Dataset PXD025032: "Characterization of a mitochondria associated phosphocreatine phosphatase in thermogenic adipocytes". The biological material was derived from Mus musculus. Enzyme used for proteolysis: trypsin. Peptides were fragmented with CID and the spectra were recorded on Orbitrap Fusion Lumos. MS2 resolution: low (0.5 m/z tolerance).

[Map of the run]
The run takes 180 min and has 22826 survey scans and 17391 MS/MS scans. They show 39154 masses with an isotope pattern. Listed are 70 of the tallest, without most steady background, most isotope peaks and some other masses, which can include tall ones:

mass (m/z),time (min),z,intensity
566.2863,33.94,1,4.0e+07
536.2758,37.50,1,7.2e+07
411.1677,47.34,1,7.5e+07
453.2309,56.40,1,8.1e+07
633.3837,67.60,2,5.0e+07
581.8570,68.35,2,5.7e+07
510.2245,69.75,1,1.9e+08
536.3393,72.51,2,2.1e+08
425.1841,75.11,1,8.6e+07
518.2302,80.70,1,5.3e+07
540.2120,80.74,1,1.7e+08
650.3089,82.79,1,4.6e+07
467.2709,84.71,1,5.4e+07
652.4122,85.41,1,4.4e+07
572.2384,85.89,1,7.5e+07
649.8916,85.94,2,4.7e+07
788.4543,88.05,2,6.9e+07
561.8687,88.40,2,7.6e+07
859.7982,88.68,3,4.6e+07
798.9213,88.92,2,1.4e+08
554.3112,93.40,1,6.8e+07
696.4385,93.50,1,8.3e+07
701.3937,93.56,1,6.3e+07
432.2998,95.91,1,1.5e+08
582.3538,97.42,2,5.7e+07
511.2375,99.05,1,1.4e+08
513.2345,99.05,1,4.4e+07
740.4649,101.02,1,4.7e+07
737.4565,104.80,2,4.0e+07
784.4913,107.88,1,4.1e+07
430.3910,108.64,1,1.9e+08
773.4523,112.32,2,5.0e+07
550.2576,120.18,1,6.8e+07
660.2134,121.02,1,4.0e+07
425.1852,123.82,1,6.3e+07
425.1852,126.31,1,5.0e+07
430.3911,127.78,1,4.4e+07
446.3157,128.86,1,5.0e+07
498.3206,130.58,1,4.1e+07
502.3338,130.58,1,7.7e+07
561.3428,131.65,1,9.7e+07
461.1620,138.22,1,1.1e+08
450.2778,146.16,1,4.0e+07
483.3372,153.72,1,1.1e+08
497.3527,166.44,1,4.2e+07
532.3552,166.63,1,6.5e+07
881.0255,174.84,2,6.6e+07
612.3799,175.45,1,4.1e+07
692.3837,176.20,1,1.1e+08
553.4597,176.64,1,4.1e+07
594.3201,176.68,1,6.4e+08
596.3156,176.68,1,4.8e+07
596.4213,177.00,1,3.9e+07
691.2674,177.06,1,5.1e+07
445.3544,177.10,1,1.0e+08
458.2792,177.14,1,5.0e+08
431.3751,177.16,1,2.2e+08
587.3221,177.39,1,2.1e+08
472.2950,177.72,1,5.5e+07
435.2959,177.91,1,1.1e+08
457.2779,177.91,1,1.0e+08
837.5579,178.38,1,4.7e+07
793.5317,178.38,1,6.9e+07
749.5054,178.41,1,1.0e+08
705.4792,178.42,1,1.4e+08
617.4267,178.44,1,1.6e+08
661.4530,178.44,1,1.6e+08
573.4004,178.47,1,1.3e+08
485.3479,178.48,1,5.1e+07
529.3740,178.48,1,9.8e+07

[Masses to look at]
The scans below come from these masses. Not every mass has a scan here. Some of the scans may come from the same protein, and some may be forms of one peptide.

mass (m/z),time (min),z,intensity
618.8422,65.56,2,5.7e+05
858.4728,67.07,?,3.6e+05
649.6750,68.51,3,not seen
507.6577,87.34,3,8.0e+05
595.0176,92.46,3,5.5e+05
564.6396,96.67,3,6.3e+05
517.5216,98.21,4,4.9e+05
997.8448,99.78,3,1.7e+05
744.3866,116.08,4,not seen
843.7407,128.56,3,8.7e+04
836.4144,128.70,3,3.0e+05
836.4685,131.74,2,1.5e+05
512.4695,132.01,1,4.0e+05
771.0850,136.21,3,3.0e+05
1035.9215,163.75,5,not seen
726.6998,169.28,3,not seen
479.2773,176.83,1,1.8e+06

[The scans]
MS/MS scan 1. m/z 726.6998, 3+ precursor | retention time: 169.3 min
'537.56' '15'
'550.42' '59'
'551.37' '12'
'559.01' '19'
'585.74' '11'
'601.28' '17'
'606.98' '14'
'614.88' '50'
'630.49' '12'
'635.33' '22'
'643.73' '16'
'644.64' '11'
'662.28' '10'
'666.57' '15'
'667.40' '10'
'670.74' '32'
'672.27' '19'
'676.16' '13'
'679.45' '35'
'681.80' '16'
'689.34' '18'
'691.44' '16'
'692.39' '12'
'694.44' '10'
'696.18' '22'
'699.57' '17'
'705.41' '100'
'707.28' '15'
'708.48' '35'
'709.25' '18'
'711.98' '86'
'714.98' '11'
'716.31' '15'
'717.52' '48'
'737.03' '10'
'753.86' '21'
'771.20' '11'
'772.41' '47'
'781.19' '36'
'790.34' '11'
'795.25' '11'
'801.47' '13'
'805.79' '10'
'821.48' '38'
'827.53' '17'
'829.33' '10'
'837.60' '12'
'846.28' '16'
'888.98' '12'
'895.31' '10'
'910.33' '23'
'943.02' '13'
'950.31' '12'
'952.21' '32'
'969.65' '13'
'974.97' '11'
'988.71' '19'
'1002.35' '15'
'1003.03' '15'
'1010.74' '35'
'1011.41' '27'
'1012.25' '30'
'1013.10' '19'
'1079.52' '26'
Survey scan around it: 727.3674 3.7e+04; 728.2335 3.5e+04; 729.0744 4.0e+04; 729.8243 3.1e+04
Likeliest peptide: not identified

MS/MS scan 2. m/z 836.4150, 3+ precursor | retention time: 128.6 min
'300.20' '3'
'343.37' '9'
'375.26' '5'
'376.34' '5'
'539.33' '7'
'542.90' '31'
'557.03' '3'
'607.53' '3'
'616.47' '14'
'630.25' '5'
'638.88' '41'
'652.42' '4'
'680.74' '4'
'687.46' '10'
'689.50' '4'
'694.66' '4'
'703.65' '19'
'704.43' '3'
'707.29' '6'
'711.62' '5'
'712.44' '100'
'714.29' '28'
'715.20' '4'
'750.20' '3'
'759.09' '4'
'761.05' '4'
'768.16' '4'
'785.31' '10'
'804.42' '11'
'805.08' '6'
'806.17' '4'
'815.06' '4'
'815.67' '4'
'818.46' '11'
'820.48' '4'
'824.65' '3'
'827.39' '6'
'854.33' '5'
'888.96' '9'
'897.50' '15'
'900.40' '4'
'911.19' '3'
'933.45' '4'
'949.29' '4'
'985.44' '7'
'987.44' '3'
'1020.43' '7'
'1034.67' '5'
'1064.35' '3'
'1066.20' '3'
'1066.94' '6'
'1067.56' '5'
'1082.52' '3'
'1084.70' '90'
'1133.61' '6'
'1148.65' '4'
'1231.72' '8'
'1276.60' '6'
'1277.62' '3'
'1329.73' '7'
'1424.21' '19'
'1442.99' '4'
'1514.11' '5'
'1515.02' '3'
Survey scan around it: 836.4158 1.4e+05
Likeliest peptide: [TMT6plex]-LPDGSSFTNQFPSDAPLEEAR (near certain, 99%)
Source protein: UBX domain-containing protein 4 (Ubxn4, Q8VCH8)
Fragment assignments:
'300.20' '3' "?"
'343.37' '9' "b1"
'375.26' '5' "y3"
'376.34' '5' "?"
'539.33' '7' "?"
'542.90' '31' "y10++"
'557.03' '3' "?"
'607.53' '3' "?"
'616.47' '14' "y11++"
'630.25' '5' "?"
'638.88' '41' "b10++"
'652.42' '4' "?"
'680.74' '4' "?"
'687.46' '10' "?"
'689.50' '4' "?"
'694.66' '4' "?"
'703.65' '19' "b11-H2O++"
'704.43' '3' "?"
'707.29' '6' "?"
'711.62' '5' "?"
'712.44' '100' "b11++"
'714.29' '28' "y6"
'715.20' '4' "y6 iso1"
'750.20' '3' "?"
'759.09' '4' "?"
'761.05' '4' "b12++"
'768.16' '4' "?"
'785.31' '10' "y7"
'804.42' '11' "b13++"
'805.08' '6' "?"
'806.17' '4' "?"
'815.06' '4' "?"
'815.67' '4' "?"
'818.46' '11' "?"
'820.48' '4' "?"
'824.65' '3' "?"
'827.39' '6' "?"
'854.33' '5' "?"
'888.96' '9' "?"
'897.50' '15' "b15++"
'900.40' '4' "y8"
'911.19' '3' "?"
'933.45' '4' "b7"
'949.29' '4' "?"
'985.44' '7' "?"
'987.44' '3' "y9"
'1020.43' '7' "?"
'1034.67' '5' "?"
'1064.35' '3' "?"
'1066.20' '3' "?"
'1066.94' '6' "?"
'1067.56' '5' "?"
'1082.52' '3' "?"
'1084.70' '90' "y10"
'1133.61' '6' "?"
'1148.65' '4' "b9"
'1231.72' '8' "y11"
'1276.60' '6' "b10"
'1277.62' '3' "b10 iso1"
'1329.73' '7' "?"
'1424.21' '19' "?"
'1442.99' '4' "?"
'1514.11' '5' "?"
'1515.02' '3' "?"

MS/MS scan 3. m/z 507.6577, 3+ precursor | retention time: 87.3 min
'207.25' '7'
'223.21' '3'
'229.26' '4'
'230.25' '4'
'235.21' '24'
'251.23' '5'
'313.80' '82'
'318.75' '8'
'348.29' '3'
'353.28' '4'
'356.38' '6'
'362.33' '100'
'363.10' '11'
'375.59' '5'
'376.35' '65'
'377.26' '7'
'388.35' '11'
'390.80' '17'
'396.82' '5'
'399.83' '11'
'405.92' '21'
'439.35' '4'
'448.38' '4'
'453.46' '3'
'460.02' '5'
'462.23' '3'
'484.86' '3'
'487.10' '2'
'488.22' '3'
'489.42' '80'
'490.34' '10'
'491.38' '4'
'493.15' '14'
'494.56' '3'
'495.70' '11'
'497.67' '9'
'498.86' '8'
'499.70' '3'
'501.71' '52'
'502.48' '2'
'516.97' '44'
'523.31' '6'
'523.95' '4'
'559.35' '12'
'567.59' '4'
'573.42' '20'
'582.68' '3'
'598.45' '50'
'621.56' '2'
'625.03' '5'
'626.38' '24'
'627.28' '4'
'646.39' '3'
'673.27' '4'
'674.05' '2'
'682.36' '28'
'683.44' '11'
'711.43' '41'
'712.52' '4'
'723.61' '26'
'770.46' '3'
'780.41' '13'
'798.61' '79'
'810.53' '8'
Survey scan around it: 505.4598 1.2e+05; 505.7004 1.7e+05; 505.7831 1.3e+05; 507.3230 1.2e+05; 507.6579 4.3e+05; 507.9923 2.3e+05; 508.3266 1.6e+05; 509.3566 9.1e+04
Likeliest peptide: [TMT6plex]-GTPLISPHIK[TMT6plex] (near certain, 99%)
Source protein: Fatty acid synthase (Fasn, P19096)
Fragment assignments:
'207.25' '7' "?"
'223.21' '3' "?"
'229.26' '4' "?"
'230.25' '4' "?"
'235.21' '24' "?"
'251.23' '5' "?"
'313.80' '82' "y3++"
'318.75' '8' "?"
'348.29' '3' "?"
'353.28' '4' "?"
'356.38' '6' "b5++"
'362.33' '100' "y4++"
'363.10' '11' "?"
'375.59' '5' "?"
'376.35' '65' "y1"
'377.26' '7' "y1 iso1"
'388.35' '11' "b2"
'390.80' '17' "b6-H2O++"
'396.82' '5' "?"
'399.83' '11' "b6++"
'405.92' '21' "y5++"
'439.35' '4' "?"
'448.38' '4' "b7++"
'453.46' '3' "?"
'460.02' '5' "?"
'462.23' '3' "?"
'484.86' '3' "?"
'487.10' '2' "?"
'488.22' '3' "?"
'489.42' '80' "y2"
'490.34' '10' "y2 iso1"
'491.38' '4' "?"
'493.15' '14' "?"
'494.56' '3' "?"
'495.70' '11' "?"
'497.67' '9' "?"
'498.86' '8' "?"
'499.70' '3' "?"
'501.71' '52' "prec-H2O+++"
'502.48' '2' "?"
'516.97' '44' "b8++"
'523.31' '6' "?"
'523.95' '4' "?"
'559.35' '12' "?"
'567.59' '4' "y8++"
'573.42' '20' "b9++"
'582.68' '3' "?"
'598.45' '50' "b4"
'621.56' '2' "?"
'625.03' '5' "?"
'626.38' '24' "y3"
'627.28' '4' "y3 iso1"
'646.39' '3' "?"
'673.27' '4' "?"
'674.05' '2' "?"
'682.36' '28' "?"
'683.44' '11' "?"
'711.43' '41' "b5"
'712.52' '4' "b5 iso1"
'723.61' '26' "y4"
'770.46' '3' "?"
'780.41' '13' "?"
'798.61' '79' "b6"
'810.53' '8' "y5"

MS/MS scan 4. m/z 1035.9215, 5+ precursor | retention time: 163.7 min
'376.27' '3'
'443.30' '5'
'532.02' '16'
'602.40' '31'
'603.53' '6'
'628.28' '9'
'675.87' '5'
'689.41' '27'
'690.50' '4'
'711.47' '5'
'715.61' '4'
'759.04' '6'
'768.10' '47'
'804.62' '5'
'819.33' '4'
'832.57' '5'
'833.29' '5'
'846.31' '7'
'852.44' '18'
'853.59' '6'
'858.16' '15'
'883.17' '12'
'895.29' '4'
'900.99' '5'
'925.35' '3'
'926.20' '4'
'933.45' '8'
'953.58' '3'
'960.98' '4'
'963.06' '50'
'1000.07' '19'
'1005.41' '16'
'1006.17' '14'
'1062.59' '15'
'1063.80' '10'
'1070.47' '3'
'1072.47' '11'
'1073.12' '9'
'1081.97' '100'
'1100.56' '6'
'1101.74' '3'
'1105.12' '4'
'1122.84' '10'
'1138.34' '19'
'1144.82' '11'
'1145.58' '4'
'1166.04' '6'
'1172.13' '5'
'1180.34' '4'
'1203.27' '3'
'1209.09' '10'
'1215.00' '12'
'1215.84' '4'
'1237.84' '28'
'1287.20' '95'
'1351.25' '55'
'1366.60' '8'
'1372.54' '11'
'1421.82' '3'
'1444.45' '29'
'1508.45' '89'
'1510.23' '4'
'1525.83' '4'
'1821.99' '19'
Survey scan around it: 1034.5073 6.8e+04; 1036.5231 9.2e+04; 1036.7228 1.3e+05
Likeliest peptide: [+229.1629]-YCGQLQM[+15.9949]IQEQISNLEAQITDVRQEIECQN[+0.9840]QEYSLLLSIK[+229.1629] as its M+1 isotope (long shot, 10%); else [+229.1629]-YCGQLQM[+15.9949]IQEQISNLEAQITDVRQEIECQNQEYSLLLSIK[+229.1629] as its M+2 isotope (long shot, 10%); else [+229.1629]-YCGQLQ[+0.9840]M[+15.9949]IQEQISNLEAQITDVRQEIECQNQEYSLLLSIK[+229.1629] as its M+1 isotope (long shot, 5%); else [+229.1629]-YCGQLQM[+15.9949]IQEQISN[+0.9840]LEAQITDVRQEIECQNQEYSLLLSIK[+229.1629] as its M+1 isotope (long shot, 5%)
Source protein: Keratin, type I cytoskeletal 9 (KRT9, P35527, Homo sapiens) (or a close relative), a common contaminant, if the peptide is right
Fragment assignments (top candidate):
'376.27' '3' "y1"
'443.30' '5' "?"
'532.02' '16' "?"
'602.40' '31' "?"
'603.53' '6' "?"
'628.28' '9' "?"
'675.87' '5' "?"
'689.41' '27' "y4"
'690.50' '4' "y4 iso1"
'711.47' '5' "?"
'715.61' '4' "?"
'759.04' '6' "?"
'768.10' '47' "?"
'804.62' '5' "?"
'819.33' '4' "?"
'832.57' '5' "?"
'833.29' '5' "?"
'846.31' '7' "?"
'852.44' '18' "?"
'853.59' '6' "?"
'858.16' '15' "?"
'883.17' '12' "?"
'895.29' '4' "?"
'900.99' '5' "?"
'925.35' '3' "?"
'926.20' '4' "?"
'933.45' '8' "?"
'953.58' '3' "?"
'960.98' '4' "?"
'963.06' '50' "?"
'1000.07' '19' "?"
'1005.41' '16' "?"
'1006.17' '14' "?"
'1062.59' '15' "b16++"
'1063.80' '10' "?"
'1070.47' '3' "y16++"
'1072.47' '11' "?"
'1073.12' '9' "?"
'1081.97' '100' "?"
'1100.56' '6' "?"
'1101.74' '3' "?"
'1105.12' '4' "?"
'1122.84' '10' "?"
'1138.34' '19' "?"
'1144.82' '11' "?"
'1145.58' '4' "?"
'1166.04' '6' "?"
'1172.13' '5' "?"
'1180.34' '4' "?"
'1203.27' '3' "?"
'1209.09' '10' "?"
'1215.00' '12' "?"
'1215.84' '4' "?"
'1237.84' '28' "?"
'1287.20' '95' "?"
'1351.25' '55' "?"
'1366.60' '8' "?"
'1372.54' '11' "?"
'1421.82' '3' "b10-H2O"
'1444.45' '29' "?"
'1508.45' '89' "?"
'1510.23' '4' "?"
'1525.83' '4' "?"
'1821.99' '19' "?"

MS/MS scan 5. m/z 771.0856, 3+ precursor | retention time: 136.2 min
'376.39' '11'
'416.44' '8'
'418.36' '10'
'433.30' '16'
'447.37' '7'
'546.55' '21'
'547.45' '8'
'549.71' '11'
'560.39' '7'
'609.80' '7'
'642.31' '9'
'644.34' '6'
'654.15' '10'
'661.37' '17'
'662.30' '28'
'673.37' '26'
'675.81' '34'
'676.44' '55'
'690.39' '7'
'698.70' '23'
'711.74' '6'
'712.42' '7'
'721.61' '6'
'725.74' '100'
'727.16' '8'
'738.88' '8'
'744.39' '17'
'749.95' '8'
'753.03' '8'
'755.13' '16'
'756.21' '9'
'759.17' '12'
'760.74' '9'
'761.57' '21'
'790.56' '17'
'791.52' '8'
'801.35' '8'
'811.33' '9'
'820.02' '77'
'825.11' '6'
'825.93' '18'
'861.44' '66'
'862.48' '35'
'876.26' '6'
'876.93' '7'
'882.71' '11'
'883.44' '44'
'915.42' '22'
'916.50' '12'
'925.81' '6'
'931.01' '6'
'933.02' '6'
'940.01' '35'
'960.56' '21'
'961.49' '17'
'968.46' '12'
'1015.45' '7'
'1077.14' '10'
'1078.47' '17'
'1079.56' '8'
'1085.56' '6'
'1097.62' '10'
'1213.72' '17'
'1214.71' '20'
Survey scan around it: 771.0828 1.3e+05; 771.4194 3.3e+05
Likeliest peptide: [TMT6plex]-TLN[Deamidated]DMRQEYEQLIAK[TMT6plex] (very likely, 90%); else [TMT6plex]-TLNDMRQ[Deamidated]EYEQLIAK[TMT6plex] (long shot, 5%)
Source protein: Keratin, type I cytoskeletal 9 (KRT9, P35527, Homo sapiens) (or a close relative), a common contaminant
Fragment assignments (top candidate):
'376.39' '11' "y1"
'416.44' '8' "a2"
'418.36' '10' "?"
'433.30' '16' "?"
'447.37' '7' "y2"
'546.55' '21' "?"
'547.45' '8' "?"
'549.71' '11' "?"
'560.39' '7' "y3"
'609.80' '7' "b8++"
'642.31' '9' "?"
'644.34' '6' "?"
'654.15' '10' "?"
'661.37' '17' "y14+++"
'662.30' '28' "?"
'673.37' '26' "y4"
'675.81' '34' "y9++"
'676.44' '55' "?"
'690.39' '7' "?"
'698.70' '23' "?"
'711.74' '6' "?"
'712.42' '7' "?"
'721.61' '6' "?"
'725.74' '100' "?"
'727.16' '8' "?"
'738.88' '8' "?"
'744.39' '17' "?"
'749.95' '8' "?"
'753.03' '8' "?"
'755.13' '16' "?"
'756.21' '9' "?"
'759.17' '12' "?"
'760.74' '9' "?"
'761.57' '21' "?"
'790.56' '17' "?"
'791.52' '8' "?"
'801.35' '8' "y5"
'811.33' '9' "?"
'820.02' '77' "?"
'825.11' '6' "?"
'825.93' '18' "?"
'861.44' '66' "?"
'862.48' '35' "?"
'876.26' '6' "?"
'876.93' '7' "?"
'882.71' '11' "?"
'883.44' '44' "?"
'915.42' '22' "?"
'916.50' '12' "?"
'925.81' '6' "?"
'931.01' '6' "?"
'933.02' '6' "b13++"
'940.01' '35' "?"
'960.56' '21' "?"
'961.49' '17' "?"
'968.46' '12' "b14++"
'1015.45' '7' "?"
'1077.14' '10' "?"
'1078.47' '17' "?"
'1079.56' '8' "?"
'1085.56' '6' "?"
'1097.62' '10' "?"
'1213.72' '17' "?"
'1214.71' '20' "?"

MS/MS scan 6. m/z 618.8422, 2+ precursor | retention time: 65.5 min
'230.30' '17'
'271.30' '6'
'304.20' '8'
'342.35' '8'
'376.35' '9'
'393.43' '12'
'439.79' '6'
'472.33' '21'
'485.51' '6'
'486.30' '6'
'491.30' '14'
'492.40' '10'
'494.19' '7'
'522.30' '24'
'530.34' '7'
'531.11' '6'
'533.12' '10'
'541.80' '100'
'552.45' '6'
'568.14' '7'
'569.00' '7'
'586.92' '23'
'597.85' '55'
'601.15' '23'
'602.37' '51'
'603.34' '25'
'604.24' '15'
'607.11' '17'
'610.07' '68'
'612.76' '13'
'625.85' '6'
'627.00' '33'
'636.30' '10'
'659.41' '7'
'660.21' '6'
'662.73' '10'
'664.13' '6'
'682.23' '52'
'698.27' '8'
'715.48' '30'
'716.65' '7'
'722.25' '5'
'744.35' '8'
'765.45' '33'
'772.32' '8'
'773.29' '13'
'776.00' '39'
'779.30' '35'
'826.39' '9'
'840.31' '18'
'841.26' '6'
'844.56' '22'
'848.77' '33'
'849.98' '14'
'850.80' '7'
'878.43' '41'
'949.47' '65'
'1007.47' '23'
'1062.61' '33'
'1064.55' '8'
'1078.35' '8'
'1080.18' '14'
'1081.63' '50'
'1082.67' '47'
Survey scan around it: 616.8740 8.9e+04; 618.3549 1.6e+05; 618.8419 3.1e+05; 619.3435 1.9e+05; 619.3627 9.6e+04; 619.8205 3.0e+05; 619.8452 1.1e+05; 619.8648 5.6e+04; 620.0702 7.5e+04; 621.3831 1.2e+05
Likeliest peptide: [TMT6plex]-YENELALR (very likely, 95%)
Fragment assignments:
'230.30' '17' "?"
'271.30' '6' "y2-NH3"
'304.20' '8' "?"
'342.35' '8' "?"
'376.35' '9' "?"
'393.43' '12' "?"
'439.79' '6' "?"
'472.33' '21' "y4"
'485.51' '6' "?"
'486.30' '6' "?"
'491.30' '14' "?"
'492.40' '10' "?"
'494.19' '7' "a2"
'522.30' '24' "b2"
'530.34' '7' "?"
'531.11' '6' "?"
'533.12' '10' "?"
'541.80' '100' "?"
'552.45' '6' "?"
'568.14' '7' "?"
'569.00' '7' "?"
'586.92' '23' "?"
'597.85' '55' "?"
'601.15' '23' "?"
'602.37' '51' "?"
'603.34' '25' "?"
'604.24' '15' "?"
'607.11' '17' "?"
'610.07' '68' "prec-H2O++"
'612.76' '13' "?"
'625.85' '6' "?"
'627.00' '33' "?"
'636.30' '10' "b3"
'659.41' '7' "?"
'660.21' '6' "?"
'662.73' '10' "?"
'664.13' '6' "?"
'682.23' '52' "?"
'698.27' '8' "?"
'715.48' '30' "y6"
'716.65' '7' "y6 iso1"
'722.25' '5' "?"
'744.35' '8' "?"
'765.45' '33' "b4"
'772.32' '8' "?"
'773.29' '13' "?"
'776.00' '39' "?"
'779.30' '35' "?"
'826.39' '9' "?"
'840.31' '18' "?"
'841.26' '6' "?"
'844.56' '22' "y7"
'848.77' '33' "?"
'849.98' '14' "?"
'850.80' '7' "?"
'878.43' '41' "b5"
'949.47' '65' "b6"
'1007.47' '23' "?"
'1062.61' '33' "b7"
'1064.55' '8' "?"
'1078.35' '8' "?"
'1080.18' '14' "?"
'1081.63' '50' "?"
'1082.67' '47' "?"

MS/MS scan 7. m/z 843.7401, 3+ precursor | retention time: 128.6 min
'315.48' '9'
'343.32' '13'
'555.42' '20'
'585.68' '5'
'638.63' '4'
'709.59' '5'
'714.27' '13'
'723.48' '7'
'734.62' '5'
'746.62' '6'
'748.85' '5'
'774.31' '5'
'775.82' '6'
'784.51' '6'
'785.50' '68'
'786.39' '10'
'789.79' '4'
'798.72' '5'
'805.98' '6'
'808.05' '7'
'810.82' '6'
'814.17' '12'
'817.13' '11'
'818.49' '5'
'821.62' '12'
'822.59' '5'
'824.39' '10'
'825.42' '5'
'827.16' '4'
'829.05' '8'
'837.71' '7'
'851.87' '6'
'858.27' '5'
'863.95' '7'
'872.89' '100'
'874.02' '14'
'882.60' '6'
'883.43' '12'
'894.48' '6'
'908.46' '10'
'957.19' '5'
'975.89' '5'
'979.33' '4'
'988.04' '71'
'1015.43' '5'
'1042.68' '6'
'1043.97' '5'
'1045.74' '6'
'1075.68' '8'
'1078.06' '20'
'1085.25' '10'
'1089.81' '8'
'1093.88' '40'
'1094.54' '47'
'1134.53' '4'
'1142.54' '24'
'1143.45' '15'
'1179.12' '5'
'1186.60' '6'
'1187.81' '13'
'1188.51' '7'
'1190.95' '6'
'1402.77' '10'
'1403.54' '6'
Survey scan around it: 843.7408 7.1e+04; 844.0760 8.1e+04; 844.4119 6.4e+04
Likeliest peptide: [TMT6plex]-LPDGSSFTNQFPSDAPLEEAR, carrying a sodium ion in place of a proton (+21.982 Da) at an undetermined site (toss-up, 40%)
Source protein: UBX domain-containing protein 4 (Ubxn4, Q8VCH8), if the peptide is right
Fragment assignments:
'315.48' '9' "?"
'343.32' '13' "b1"
'555.42' '20' "b3"
'585.68' '5' "?"
'638.63' '4' "?"
'709.59' '5' "?"
'714.27' '13' "y6"
'723.48' '7' "?"
'734.62' '5' "?"
'746.62' '6' "?"
'748.85' '5' "?"
'774.31' '5' "?"
'775.82' '6' "?"
'784.51' '6' "?"
'785.50' '68' "y7"
'786.39' '10' "?"
'789.79' '4' "?"
'798.72' '5' "?"
'805.98' '6' "?"
'808.05' '7' "?"
'810.82' '6' "?"
'814.17' '12' "?"
'817.13' '11' "?"
'818.49' '5' "?"
'821.62' '12' "?"
'822.59' '5' "?"
'824.39' '10' "?"
'825.42' '5' "?"
'827.16' '4' "?"
'829.05' '8' "?"
'837.71' '7' "?"
'851.87' '6' "?"
'858.27' '5' "?"
'863.95' '7' "?"
'872.89' '100' "b14++ or y15++"
'874.02' '14' "?"
'882.60' '6' "?"
'883.43' '12' "?"
'894.48' '6' "?"
'908.46' '10' "b15++"
'957.19' '5' "b16++"
'975.89' '5' "?"
'979.33' '4' "?"
'988.04' '71' "y18++"
'1015.43' '5' "?"
'1042.68' '6' "?"
'1043.97' '5' "?"
'1045.74' '6' "y19++"
'1075.68' '8' "?"
'1078.06' '20' "b18++"
'1085.25' '10' "y20-H2O++"
'1089.81' '8' "?"
'1093.88' '40' "y20++"
'1094.54' '47' "?"
'1134.53' '4' "?"
'1142.54' '24' "b19++"
'1143.45' '15' "?"
'1179.12' '5' "?"
'1186.60' '6' "?"
'1187.81' '13' "?"
'1188.51' '7' "?"
'1190.95' '6' "?"
'1402.77' '10' "?"
'1403.54' '6' "?"

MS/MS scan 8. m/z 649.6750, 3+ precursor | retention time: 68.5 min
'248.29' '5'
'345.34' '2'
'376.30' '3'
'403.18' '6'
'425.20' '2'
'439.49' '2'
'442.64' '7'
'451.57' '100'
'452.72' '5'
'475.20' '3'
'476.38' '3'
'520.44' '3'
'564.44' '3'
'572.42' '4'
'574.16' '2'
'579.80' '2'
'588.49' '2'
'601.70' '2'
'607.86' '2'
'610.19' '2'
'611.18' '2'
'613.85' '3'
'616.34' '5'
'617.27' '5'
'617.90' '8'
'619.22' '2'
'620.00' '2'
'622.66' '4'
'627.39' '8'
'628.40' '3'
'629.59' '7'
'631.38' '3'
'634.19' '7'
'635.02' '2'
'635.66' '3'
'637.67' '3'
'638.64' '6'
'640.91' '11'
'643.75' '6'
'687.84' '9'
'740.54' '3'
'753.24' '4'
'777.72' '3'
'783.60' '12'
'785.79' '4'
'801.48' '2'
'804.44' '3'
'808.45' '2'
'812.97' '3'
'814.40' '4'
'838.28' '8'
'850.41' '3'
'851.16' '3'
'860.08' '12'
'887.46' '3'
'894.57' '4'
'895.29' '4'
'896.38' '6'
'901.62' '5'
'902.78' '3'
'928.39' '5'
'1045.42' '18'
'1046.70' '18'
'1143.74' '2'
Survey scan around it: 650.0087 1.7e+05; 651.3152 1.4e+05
Likeliest peptide: not identified

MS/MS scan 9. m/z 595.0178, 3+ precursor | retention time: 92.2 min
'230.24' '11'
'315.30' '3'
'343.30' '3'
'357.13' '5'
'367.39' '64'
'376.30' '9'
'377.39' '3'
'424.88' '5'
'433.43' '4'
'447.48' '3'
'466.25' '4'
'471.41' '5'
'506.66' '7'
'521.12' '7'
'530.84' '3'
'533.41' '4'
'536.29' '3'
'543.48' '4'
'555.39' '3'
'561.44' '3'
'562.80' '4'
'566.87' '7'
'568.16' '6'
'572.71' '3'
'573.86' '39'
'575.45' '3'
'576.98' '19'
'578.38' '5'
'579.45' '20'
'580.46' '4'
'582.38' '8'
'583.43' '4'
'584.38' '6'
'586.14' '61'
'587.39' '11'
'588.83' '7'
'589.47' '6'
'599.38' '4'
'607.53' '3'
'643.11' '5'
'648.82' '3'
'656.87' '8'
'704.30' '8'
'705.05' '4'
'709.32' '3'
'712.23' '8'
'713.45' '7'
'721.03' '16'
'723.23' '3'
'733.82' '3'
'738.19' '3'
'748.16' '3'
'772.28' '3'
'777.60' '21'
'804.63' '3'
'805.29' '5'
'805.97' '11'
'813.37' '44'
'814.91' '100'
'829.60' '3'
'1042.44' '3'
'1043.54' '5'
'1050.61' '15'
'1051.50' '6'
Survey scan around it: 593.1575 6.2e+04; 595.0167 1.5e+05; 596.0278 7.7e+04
Likeliest peptide: [TMT6plex]-IQDWYDK[TMT6plex]K[TMT6plex] (very likely, 95%)
Source protein: Keratin, type I cytoskeletal 9 (KRT9, P35527, Homo sapiens) (or a close relative), a common contaminant
Fragment assignments:
'230.24' '11' "?"
'315.30' '3' "a1"
'343.30' '3' "b1"
'357.13' '5' "?"
'367.39' '64' "y2++"
'376.30' '9' "y1"
'377.39' '3' "y1 iso1"
'424.88' '5' "?"
'433.43' '4' "?"
'447.48' '3' "?"
'466.25' '4' "?"
'471.41' '5' "b2"
'506.66' '7' "?"
'521.12' '7' "?"
'530.84' '3' "?"
'533.41' '4' "?"
'536.29' '3' "?"
'543.48' '4' "?"
'555.39' '3' "?"
'561.44' '3' "?"
'562.80' '4' "?"
'566.87' '7' "?"
'568.16' '6' "?"
'572.71' '3' "?"
'573.86' '39' "?"
'575.45' '3' "?"
'576.98' '19' "?"
'578.38' '5' "?"
'579.45' '20' "?"
'580.46' '4' "?"
'582.38' '8' "?"
'583.43' '4' "?"
'584.38' '6' "?"
'586.14' '61' "b3"
'587.39' '11' "?"
'588.83' '7' "?"
'589.47' '6' "?"
'599.38' '4' "y5++"
'607.53' '3' "?"
'643.11' '5' "?"
'648.82' '3' "?"
'656.87' '8' "y6++"
'704.30' '8' "b7++"
'705.05' '4' "?"
'709.32' '3' "?"
'712.23' '8' "y7-H2O++ or y7-NH3++"
'713.45' '7' "?"
'721.03' '16' "y7++"
'723.23' '3' "?"
'733.82' '3' "?"
'738.19' '3' "?"
'748.16' '3' "?"
'772.28' '3' "?"
'777.60' '21' "?"
'804.63' '3' "?"
'805.29' '5' "?"
'805.97' '11' "?"
'813.37' '44' "?"
'814.91' '100' "?"
'829.60' '3' "?"
'1042.44' '3' "?"
'1043.54' '5' "?"
'1050.61' '15' "b6"
'1051.50' '6' "b6 iso1"

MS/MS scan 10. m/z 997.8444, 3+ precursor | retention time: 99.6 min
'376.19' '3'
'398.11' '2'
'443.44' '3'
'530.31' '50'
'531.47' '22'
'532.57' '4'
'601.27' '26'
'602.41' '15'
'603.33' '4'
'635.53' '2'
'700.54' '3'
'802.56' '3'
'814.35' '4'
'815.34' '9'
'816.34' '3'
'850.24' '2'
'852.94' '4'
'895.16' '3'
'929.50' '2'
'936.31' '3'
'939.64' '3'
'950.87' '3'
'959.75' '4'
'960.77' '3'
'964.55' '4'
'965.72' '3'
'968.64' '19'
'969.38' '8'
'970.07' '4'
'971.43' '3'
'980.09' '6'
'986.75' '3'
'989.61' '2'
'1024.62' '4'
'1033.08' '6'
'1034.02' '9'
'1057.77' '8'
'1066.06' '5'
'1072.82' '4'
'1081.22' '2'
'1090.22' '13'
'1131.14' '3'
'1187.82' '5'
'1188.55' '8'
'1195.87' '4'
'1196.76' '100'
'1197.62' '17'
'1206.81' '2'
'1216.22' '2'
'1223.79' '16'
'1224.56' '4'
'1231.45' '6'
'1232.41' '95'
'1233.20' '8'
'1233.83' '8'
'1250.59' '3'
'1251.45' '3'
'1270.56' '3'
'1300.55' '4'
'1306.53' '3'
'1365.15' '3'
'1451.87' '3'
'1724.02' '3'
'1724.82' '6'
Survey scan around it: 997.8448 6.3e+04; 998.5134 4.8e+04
Likeliest peptide: [TMT6plex]-EEM[Oxidation]SQLTGQ[Deamidated]NSGDVNVEINVAPGK[TMT6plex] (toss-up, 45%); else [TMT6plex]-EEM[Oxidation]SQLTGQNSGDVN[Deamidated]VEINVAPGK[TMT6plex] (long shot, 20%); else [TMT6plex]-EEM[Oxidation]SQLTGQN[Deamidated]SGDVNVEINVAPGK[TMT6plex] (long shot, 10%); else [TMT6plex]-EEM[Oxidation]SQ[Deamidated]LTGQNSGDVNVEINVAPGK[TMT6plex] (long shot, 5%)
Source protein: Keratin, type I cytoskeletal 9 (KRT9, P35527, Homo sapiens) (or a close relative), a common contaminant, if the peptide is right
Fragment assignments (top candidate):
'376.19' '3' "y1"
'398.11' '2' "?"
'443.44' '3' "?"
'530.31' '50' "y3"
'531.47' '22' "y3 iso1"
'532.57' '4' "?"
'601.27' '26' "y4"
'602.41' '15' "?"
'603.33' '4' "?"
'635.53' '2' "?"
'700.54' '3' "y5"
'802.56' '3' "?"
'814.35' '4' "?"
'815.34' '9' "?"
'816.34' '3' "?"
'850.24' '2' "b5"
'852.94' '4' "?"
'895.16' '3' "?"
'929.50' '2' "?"
'936.31' '3' "?"
'939.64' '3' "?"
'950.87' '3' "?"
'959.75' '4' "?"
'960.77' '3' "?"
'964.55' '4' "y17++"
'965.72' '3' "?"
'968.64' '19' "b16++"
'969.38' '8' "?"
'970.07' '4' "?"
'971.43' '3' "?"
'980.09' '6' "?"
'986.75' '3' "?"
'989.61' '2' "?"
'1024.62' '4' "?"
'1033.08' '6' "b17++"
'1034.02' '9' "?"
'1057.77' '8' "?"
'1066.06' '5' "?"
'1072.82' '4' "?"
'1081.22' '2' "?"
'1090.22' '13' "?"
'1131.14' '3' "?"
'1187.82' '5' "?"
'1188.55' '8' "?"
'1195.87' '4' "?"
'1196.76' '100' "?"
'1197.62' '17' "?"
'1206.81' '2' "?"
'1216.22' '2' "?"
'1223.79' '16' "?"
'1224.56' '4' "?"
'1231.45' '6' "?"
'1232.41' '95' "b9-H2O"
'1233.20' '8' "?"
'1233.83' '8' "?"
'1250.59' '3' "b9"
'1251.45' '3' "b9 iso1"
'1270.56' '3' "?"
'1300.55' '4' "?"
'1306.53' '3' "?"
'1365.15' '3' "?"
'1451.87' '3' "?"
'1724.02' '3' "?"
'1724.82' '6' "?"

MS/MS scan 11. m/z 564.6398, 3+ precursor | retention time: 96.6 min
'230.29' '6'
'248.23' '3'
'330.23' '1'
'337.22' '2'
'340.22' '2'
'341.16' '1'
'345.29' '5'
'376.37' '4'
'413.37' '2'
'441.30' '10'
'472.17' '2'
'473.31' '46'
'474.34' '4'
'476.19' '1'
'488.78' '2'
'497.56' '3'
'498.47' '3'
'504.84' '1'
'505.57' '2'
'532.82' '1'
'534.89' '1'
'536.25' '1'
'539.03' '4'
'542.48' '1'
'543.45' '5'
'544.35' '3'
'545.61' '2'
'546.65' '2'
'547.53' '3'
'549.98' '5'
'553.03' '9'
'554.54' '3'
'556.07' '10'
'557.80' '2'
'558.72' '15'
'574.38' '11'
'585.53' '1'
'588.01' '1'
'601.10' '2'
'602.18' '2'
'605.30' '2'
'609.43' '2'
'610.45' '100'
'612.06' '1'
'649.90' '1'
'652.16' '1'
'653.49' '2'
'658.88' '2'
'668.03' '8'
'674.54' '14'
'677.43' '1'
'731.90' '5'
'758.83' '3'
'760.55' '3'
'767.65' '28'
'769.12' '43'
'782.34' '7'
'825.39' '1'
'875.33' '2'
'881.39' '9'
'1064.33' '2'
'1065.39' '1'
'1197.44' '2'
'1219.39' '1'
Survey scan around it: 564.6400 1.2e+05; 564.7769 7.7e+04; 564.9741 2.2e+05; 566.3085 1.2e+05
Likeliest peptide: [TMT6plex]-DFIYVSQDPK[TMT6plex], carrying a sodium ion in place of a proton (+21.982 Da) at an undetermined site (very likely, 90%)
Source protein: Trifunctional enzyme subunit beta, mitochondrial (Hadhb, Q99JY0)
Fragment assignments:
'230.29' '6' "?"
'248.23' '3' "?"
'330.23' '1' "?"
'337.22' '2' "?"
'340.22' '2' "?"
'341.16' '1' "?"
'345.29' '5' "b1"
'376.37' '4' "y1"
'413.37' '2' "?"
'441.30' '10' "?"
'472.17' '2' "?"
'473.31' '46' "y2"
'474.34' '4' "?"
'476.19' '1' "?"
'488.78' '2' "?"
'497.56' '3' "?"
'498.47' '3' "?"
'504.84' '1' "?"
'505.57' '2' "?"
'532.82' '1' "?"
'534.89' '1' "?"
'536.25' '1' "?"
'539.03' '4' "?"
'542.48' '1' "?"
'543.45' '5' "?"
'544.35' '3' "?"
'545.61' '2' "?"
'546.65' '2' "?"
'547.53' '3' "?"
'549.98' '5' "?"
'553.03' '9' "?"
'554.54' '3' "?"
'556.07' '10' "?"
'557.80' '2' "?"
'558.72' '15' "prec-H2O+++"
'574.38' '11' "?"
'585.53' '1' "?"
'588.01' '1' "?"
'601.10' '2' "?"
'602.18' '2' "?"
'605.30' '2' "?"
'609.43' '2' "?"
'610.45' '100' "y3"
'612.06' '1' "?"
'649.90' '1' "?"
'652.16' '1' "?"
'653.49' '2' "?"
'658.88' '2' "b9++"
'668.03' '8' "?"
'674.54' '14' "y9++"
'677.43' '1' "?"
'731.90' '5' "?"
'758.83' '3' "?"
'760.55' '3' "?"
'767.65' '28' "?"
'769.12' '43' "?"
'782.34' '7' "?"
'825.39' '1' "?"
'875.33' '2' "?"
'881.39' '9' "?"
'1064.33' '2' "?"
'1065.39' '1' "?"
'1197.44' '2' "?"
'1219.39' '1' "?"

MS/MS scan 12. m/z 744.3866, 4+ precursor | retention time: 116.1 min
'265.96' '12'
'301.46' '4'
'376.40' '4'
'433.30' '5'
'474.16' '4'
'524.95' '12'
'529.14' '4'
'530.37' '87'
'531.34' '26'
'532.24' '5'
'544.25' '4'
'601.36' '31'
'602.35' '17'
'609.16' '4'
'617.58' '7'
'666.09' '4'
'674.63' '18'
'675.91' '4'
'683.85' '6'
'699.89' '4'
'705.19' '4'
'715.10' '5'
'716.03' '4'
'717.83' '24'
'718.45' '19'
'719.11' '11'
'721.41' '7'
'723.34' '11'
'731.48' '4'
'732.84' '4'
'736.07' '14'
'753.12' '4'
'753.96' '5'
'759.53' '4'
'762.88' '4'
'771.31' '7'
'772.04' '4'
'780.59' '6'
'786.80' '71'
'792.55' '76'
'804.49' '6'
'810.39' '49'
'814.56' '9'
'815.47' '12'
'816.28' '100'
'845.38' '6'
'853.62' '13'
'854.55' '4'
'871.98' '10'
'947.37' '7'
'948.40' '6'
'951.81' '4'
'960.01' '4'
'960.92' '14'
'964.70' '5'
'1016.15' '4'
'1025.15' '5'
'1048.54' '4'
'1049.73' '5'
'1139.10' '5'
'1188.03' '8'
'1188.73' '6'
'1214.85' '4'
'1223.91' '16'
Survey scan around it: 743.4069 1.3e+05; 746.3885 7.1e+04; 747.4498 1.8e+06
Likeliest peptide: [TMT6plex]-EEMSQLTGQNSGDVNVEINVAPGK[TMT6plex] (very likely, 90%)
Source protein: Keratin, type I cytoskeletal 9 (KRT9, P35527, Homo sapiens) (or a close relative), a common contaminant
Fragment assignments:
'265.96' '12' "y3++"
'301.46' '4' "?"
'376.40' '4' "y1"
'433.30' '5' "y2"
'474.16' '4' "?"
'524.95' '12' "b7++"
'529.14' '4' "?"
'530.37' '87' "y3"
'531.34' '26' "y3 iso1"
'532.24' '5' "?"
'544.25' '4' "?"
'601.36' '31' "y4"
'602.35' '17' "?"
'609.16' '4' "?"
'617.58' '7' "?"
'666.09' '4' "?"
'674.63' '18' "b10++"
'675.91' '4' "?"
'683.85' '6' "?"
'699.89' '4' "?"
'705.19' '4' "?"
'715.10' '5' "?"
'716.03' '4' "?"
'717.83' '24' "b11++"
'718.45' '19' "?"
'719.11' '11' "?"
'721.41' '7' "?"
'723.34' '11' "?"
'731.48' '4' "?"
'732.84' '4' "?"
'736.07' '14' "?"
'753.12' '4' "?"
'753.96' '5' "?"
'759.53' '4' "?"
'762.88' '4' "?"
'771.31' '7' "?"
'772.04' '4' "?"
'780.59' '6' "?"
'786.80' '71' "?"
'792.55' '76' "?"
'804.49' '6' "?"
'810.39' '49' "?"
'814.56' '9' "y6 or y14++"
'815.47' '12' "?"
'816.28' '100' "b5-H2O"
'845.38' '6' "?"
'853.62' '13' "b14++"
'854.55' '4' "?"
'871.98' '10' "?"
'947.37' '7' "b6"
'948.40' '6' "?"
'951.81' '4' "?"
'960.01' '4' "b16++"
'960.92' '14' "?"
'964.70' '5' "?"
'1016.15' '4' "?"
'1025.15' '5' "?"
'1048.54' '4' "b7"
'1049.73' '5' "?"
'1139.10' '5' "?"
'1188.03' '8' "b20++"
'1188.73' '6' "?"
'1214.85' '4' "?"
'1223.91' '16' "?"

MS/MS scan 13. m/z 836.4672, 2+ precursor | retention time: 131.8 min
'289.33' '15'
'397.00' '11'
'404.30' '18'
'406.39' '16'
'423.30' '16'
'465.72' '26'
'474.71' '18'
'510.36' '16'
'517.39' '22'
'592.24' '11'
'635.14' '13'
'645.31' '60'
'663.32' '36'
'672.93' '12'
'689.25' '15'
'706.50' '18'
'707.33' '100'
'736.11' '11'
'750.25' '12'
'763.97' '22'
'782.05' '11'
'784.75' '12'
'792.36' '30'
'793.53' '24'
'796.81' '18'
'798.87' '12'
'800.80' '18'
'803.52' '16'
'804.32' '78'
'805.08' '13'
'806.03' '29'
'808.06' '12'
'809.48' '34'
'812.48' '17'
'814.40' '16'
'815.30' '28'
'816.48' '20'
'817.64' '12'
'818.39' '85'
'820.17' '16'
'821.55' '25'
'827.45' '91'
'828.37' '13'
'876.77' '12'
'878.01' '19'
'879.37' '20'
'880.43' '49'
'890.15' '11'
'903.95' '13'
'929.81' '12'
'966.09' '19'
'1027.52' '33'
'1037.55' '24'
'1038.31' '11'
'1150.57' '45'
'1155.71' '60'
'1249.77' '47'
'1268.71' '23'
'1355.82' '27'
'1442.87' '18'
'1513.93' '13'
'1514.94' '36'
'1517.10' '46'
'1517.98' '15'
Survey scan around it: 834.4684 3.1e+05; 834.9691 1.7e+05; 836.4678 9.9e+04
Likeliest peptide: [TMT6plex]-SSIQFSSALVFTR (near certain, 99%)
Source protein: Glycosylated lysosomal membrane protein (Glmp, Q9JHJ3)
Fragment assignments:
'289.33' '15' "a1"
'397.00' '11' "?"
'404.30' '18' "b2"
'406.39' '16' "?"
'423.30' '16' "y3"
'465.72' '26' "?"
'474.71' '18' "?"
'510.36' '16' "?"
'517.39' '22' "b3"
'592.24' '11' "?"
'635.14' '13' "y11++ or y5"
'645.31' '60' "b4"
'663.32' '36' "?"
'672.93' '12' "?"
'689.25' '15' "?"
'706.50' '18' "y6"
'707.33' '100' "?"
'736.11' '11' "?"
'750.25' '12' "?"
'763.97' '22' "?"
'782.05' '11' "?"
'784.75' '12' "?"
'792.36' '30' "b5"
'793.53' '24' "?"
'796.81' '18' "?"
'798.87' '12' "?"
'800.80' '18' "?"
'803.52' '16' "?"
'804.32' '78' "?"
'805.08' '13' "?"
'806.03' '29' "?"
'808.06' '12' "?"
'809.48' '34' "?"
'812.48' '17' "?"
'814.40' '16' "?"
'815.30' '28' "?"
'816.48' '20' "?"
'817.64' '12' "?"
'818.39' '85' "?"
'820.17' '16' "?"
'821.55' '25' "?"
'827.45' '91' "prec-H2O++"
'828.37' '13' "?"
'876.77' '12' "?"
'878.01' '19' "?"
'879.37' '20' "b6"
'880.43' '49' "y8"
'890.15' '11' "?"
'903.95' '13' "?"
'929.81' '12' "?"
'966.09' '19' "?"
'1027.52' '33' "y9"
'1037.55' '24' "b8"
'1038.31' '11' "?"
'1150.57' '45' "b9"
'1155.71' '60' "y10"
'1249.77' '47' "b10"
'1268.71' '23' "y11"
'1355.82' '27' "y12"
'1442.87' '18' "?"
'1513.93' '13' "?"
'1514.94' '36' "?"
'1517.10' '46' "?"
'1517.98' '15' "?"

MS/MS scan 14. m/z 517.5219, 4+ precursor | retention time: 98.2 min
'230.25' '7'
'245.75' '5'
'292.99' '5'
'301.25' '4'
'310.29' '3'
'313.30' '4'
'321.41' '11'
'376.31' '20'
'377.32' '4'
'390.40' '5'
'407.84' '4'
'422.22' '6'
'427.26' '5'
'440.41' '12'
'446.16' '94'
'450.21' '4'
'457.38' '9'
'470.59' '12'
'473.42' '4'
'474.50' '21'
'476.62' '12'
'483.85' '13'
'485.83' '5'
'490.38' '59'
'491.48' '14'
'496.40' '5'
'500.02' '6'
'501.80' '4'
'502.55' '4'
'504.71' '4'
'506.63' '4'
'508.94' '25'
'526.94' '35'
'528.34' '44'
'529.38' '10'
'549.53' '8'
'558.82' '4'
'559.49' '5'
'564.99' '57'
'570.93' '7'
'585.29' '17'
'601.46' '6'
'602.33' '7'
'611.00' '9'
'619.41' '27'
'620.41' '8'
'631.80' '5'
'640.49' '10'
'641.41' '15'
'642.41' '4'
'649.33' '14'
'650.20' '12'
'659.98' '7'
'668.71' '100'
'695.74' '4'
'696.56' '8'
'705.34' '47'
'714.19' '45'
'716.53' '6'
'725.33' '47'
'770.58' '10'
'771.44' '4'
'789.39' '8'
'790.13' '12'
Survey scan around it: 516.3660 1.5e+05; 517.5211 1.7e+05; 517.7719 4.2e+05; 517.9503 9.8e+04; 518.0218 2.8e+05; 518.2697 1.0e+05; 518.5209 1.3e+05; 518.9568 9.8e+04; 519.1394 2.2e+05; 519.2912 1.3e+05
Likeliest peptide: [TMT6plex]-VQALEEANNDLENK[TMT6plex] with a sodium ion in place of a proton (+21.982 Da) (unlocalised) (very likely, 90%)
Source protein: Keratin, type I cytoskeletal 9 (KRT9, P35527, Homo sapiens) (or a close relative), a common contaminant
Fragment assignments:
'230.25' '7' "?"
'245.75' '5' "?"
'292.99' '5' "?"
'301.25' '4' "a1"
'310.29' '3' "?"
'313.30' '4' "?"
'321.41' '11' "b4++"
'376.31' '20' "y1"
'377.32' '4' "y1 iso1"
'390.40' '5' "?"
'407.84' '4' "?"
'422.22' '6' "?"
'427.26' '5' "?"
'440.41' '12' "?"
'446.16' '94' "?"
'450.21' '4' "?"
'457.38' '9' "b2"
'470.59' '12' "?"
'473.42' '4' "?"
'474.50' '21' "?"
'476.62' '12' "?"
'483.85' '13' "?"
'485.83' '5' "b7++"
'490.38' '59' "y2"
'491.48' '14' "y2 iso1"
'496.40' '5' "?"
'500.02' '6' "?"
'501.80' '4' "?"
'502.55' '4' "?"
'504.71' '4' "?"
'506.63' '4' "?"
'508.94' '25' "?"
'526.94' '35' "?"
'528.34' '44' "b3"
'529.38' '10' "b3 iso1"
'549.53' '8' "?"
'558.82' '4' "?"
'559.49' '5' "?"
'564.99' '57' "?"
'570.93' '7' "?"
'585.29' '17' "y8++"
'601.46' '6' "?"
'602.33' '7' "y3-NH3"
'611.00' '9' "?"
'619.41' '27' "y3"
'620.41' '8' "y3 iso1"
'631.80' '5' "?"
'640.49' '10' "y9-H2O++"
'641.41' '15' "b4"
'642.41' '4' "b4 iso1"
'649.33' '14' "y9++"
'650.20' '12' "?"
'659.98' '7' "?"
'668.71' '100' "b10++"
'695.74' '4' "?"
'696.56' '8' "?"
'705.34' '47' "?"
'714.19' '45' "y10++"
'716.53' '6' "?"
'725.33' '47' "b11++"
'770.58' '10' "y11++ or b5"
'771.44' '4' "?"
'789.39' '8' "b12++"
'790.13' '12' "?"

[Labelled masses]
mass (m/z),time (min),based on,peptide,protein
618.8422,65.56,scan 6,[TMT6plex]-YENELALR,-
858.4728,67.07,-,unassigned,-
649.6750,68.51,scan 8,unassigned,-
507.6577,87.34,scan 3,[TMT6plex]-GTPLISPHIK[TMT6plex],Fasn
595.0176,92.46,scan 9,[TMT6plex]-IQDWYDK[TMT6plex]K[TMT6plex],"KRT9 of Homo sapiens (or a close relative), a contaminant"
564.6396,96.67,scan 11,"[TMT6plex]-DFIYVSQDPK[TMT6plex], carrying a sodium ion in place of a proton (+21.982 Da) at an undetermined site",Hadhb
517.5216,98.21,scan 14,"[TMT6plex]-VQALEEANNDLENK[TMT6plex], carrying a sodium ion in place of a proton (+21.982 Da) at an undetermined site","KRT9 of Homo sapiens (or a close relative), a contaminant"
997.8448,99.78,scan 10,[TMT6plex]-EEM[Oxidation]SQLTGQ[Deamidated]NSGDVNVEINVAPGK[TMT6plex] (only a guess),"KRT9 of Homo sapiens (or a close relative), a contaminant, if the peptide is right"
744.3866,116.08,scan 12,[TMT6plex]-EEMSQLTGQNSGDVNVEINVAPGK[TMT6plex],"KRT9 of Homo sapiens (or a close relative), a contaminant"
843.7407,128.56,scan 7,"[TMT6plex]-LPDGSSFTNQFPSDAPLEEAR and a sodium ion in place of a proton (+21.982 Da), position not fixed by the fragments (only a guess)","Ubxn4, if the peptide is right"
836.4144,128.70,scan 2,[TMT6plex]-LPDGSSFTNQFPSDAPLEEAR,Ubxn4
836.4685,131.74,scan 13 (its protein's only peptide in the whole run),[TMT6plex]-SSIQFSSALVFTR,Glmp (rests on one peptide)
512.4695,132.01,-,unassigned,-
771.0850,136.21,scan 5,[TMT6plex]-TLN[Deamidated]DMRQEYEQLIAK[TMT6plex] (site uncertain),"KRT9 of Homo sapiens (or a close relative), a contaminant"
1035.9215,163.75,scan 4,[+229.1629]-YCGQLQM[+15.9949]IQEQISNLEAQITDVRQEIECQN[+0.9840]QEYSLLLSIK[+229.1629] as its M+1 isotope (only a guess),"KRT9 of Homo sapiens (or a close relative), a contaminant, if the peptide is right"
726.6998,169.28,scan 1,unassigned,-
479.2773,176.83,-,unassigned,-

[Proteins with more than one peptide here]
- Scans 5, 9, 12 and 14: 4 peptides of Keratin, type I cytoskeletal 9 (KRT9, P35527, Homo sapiens), a common contaminant. These scans cover residues 171-192, 294-317 and 322-336 of its 623 residues. Scans 4 and 10 may belong here too.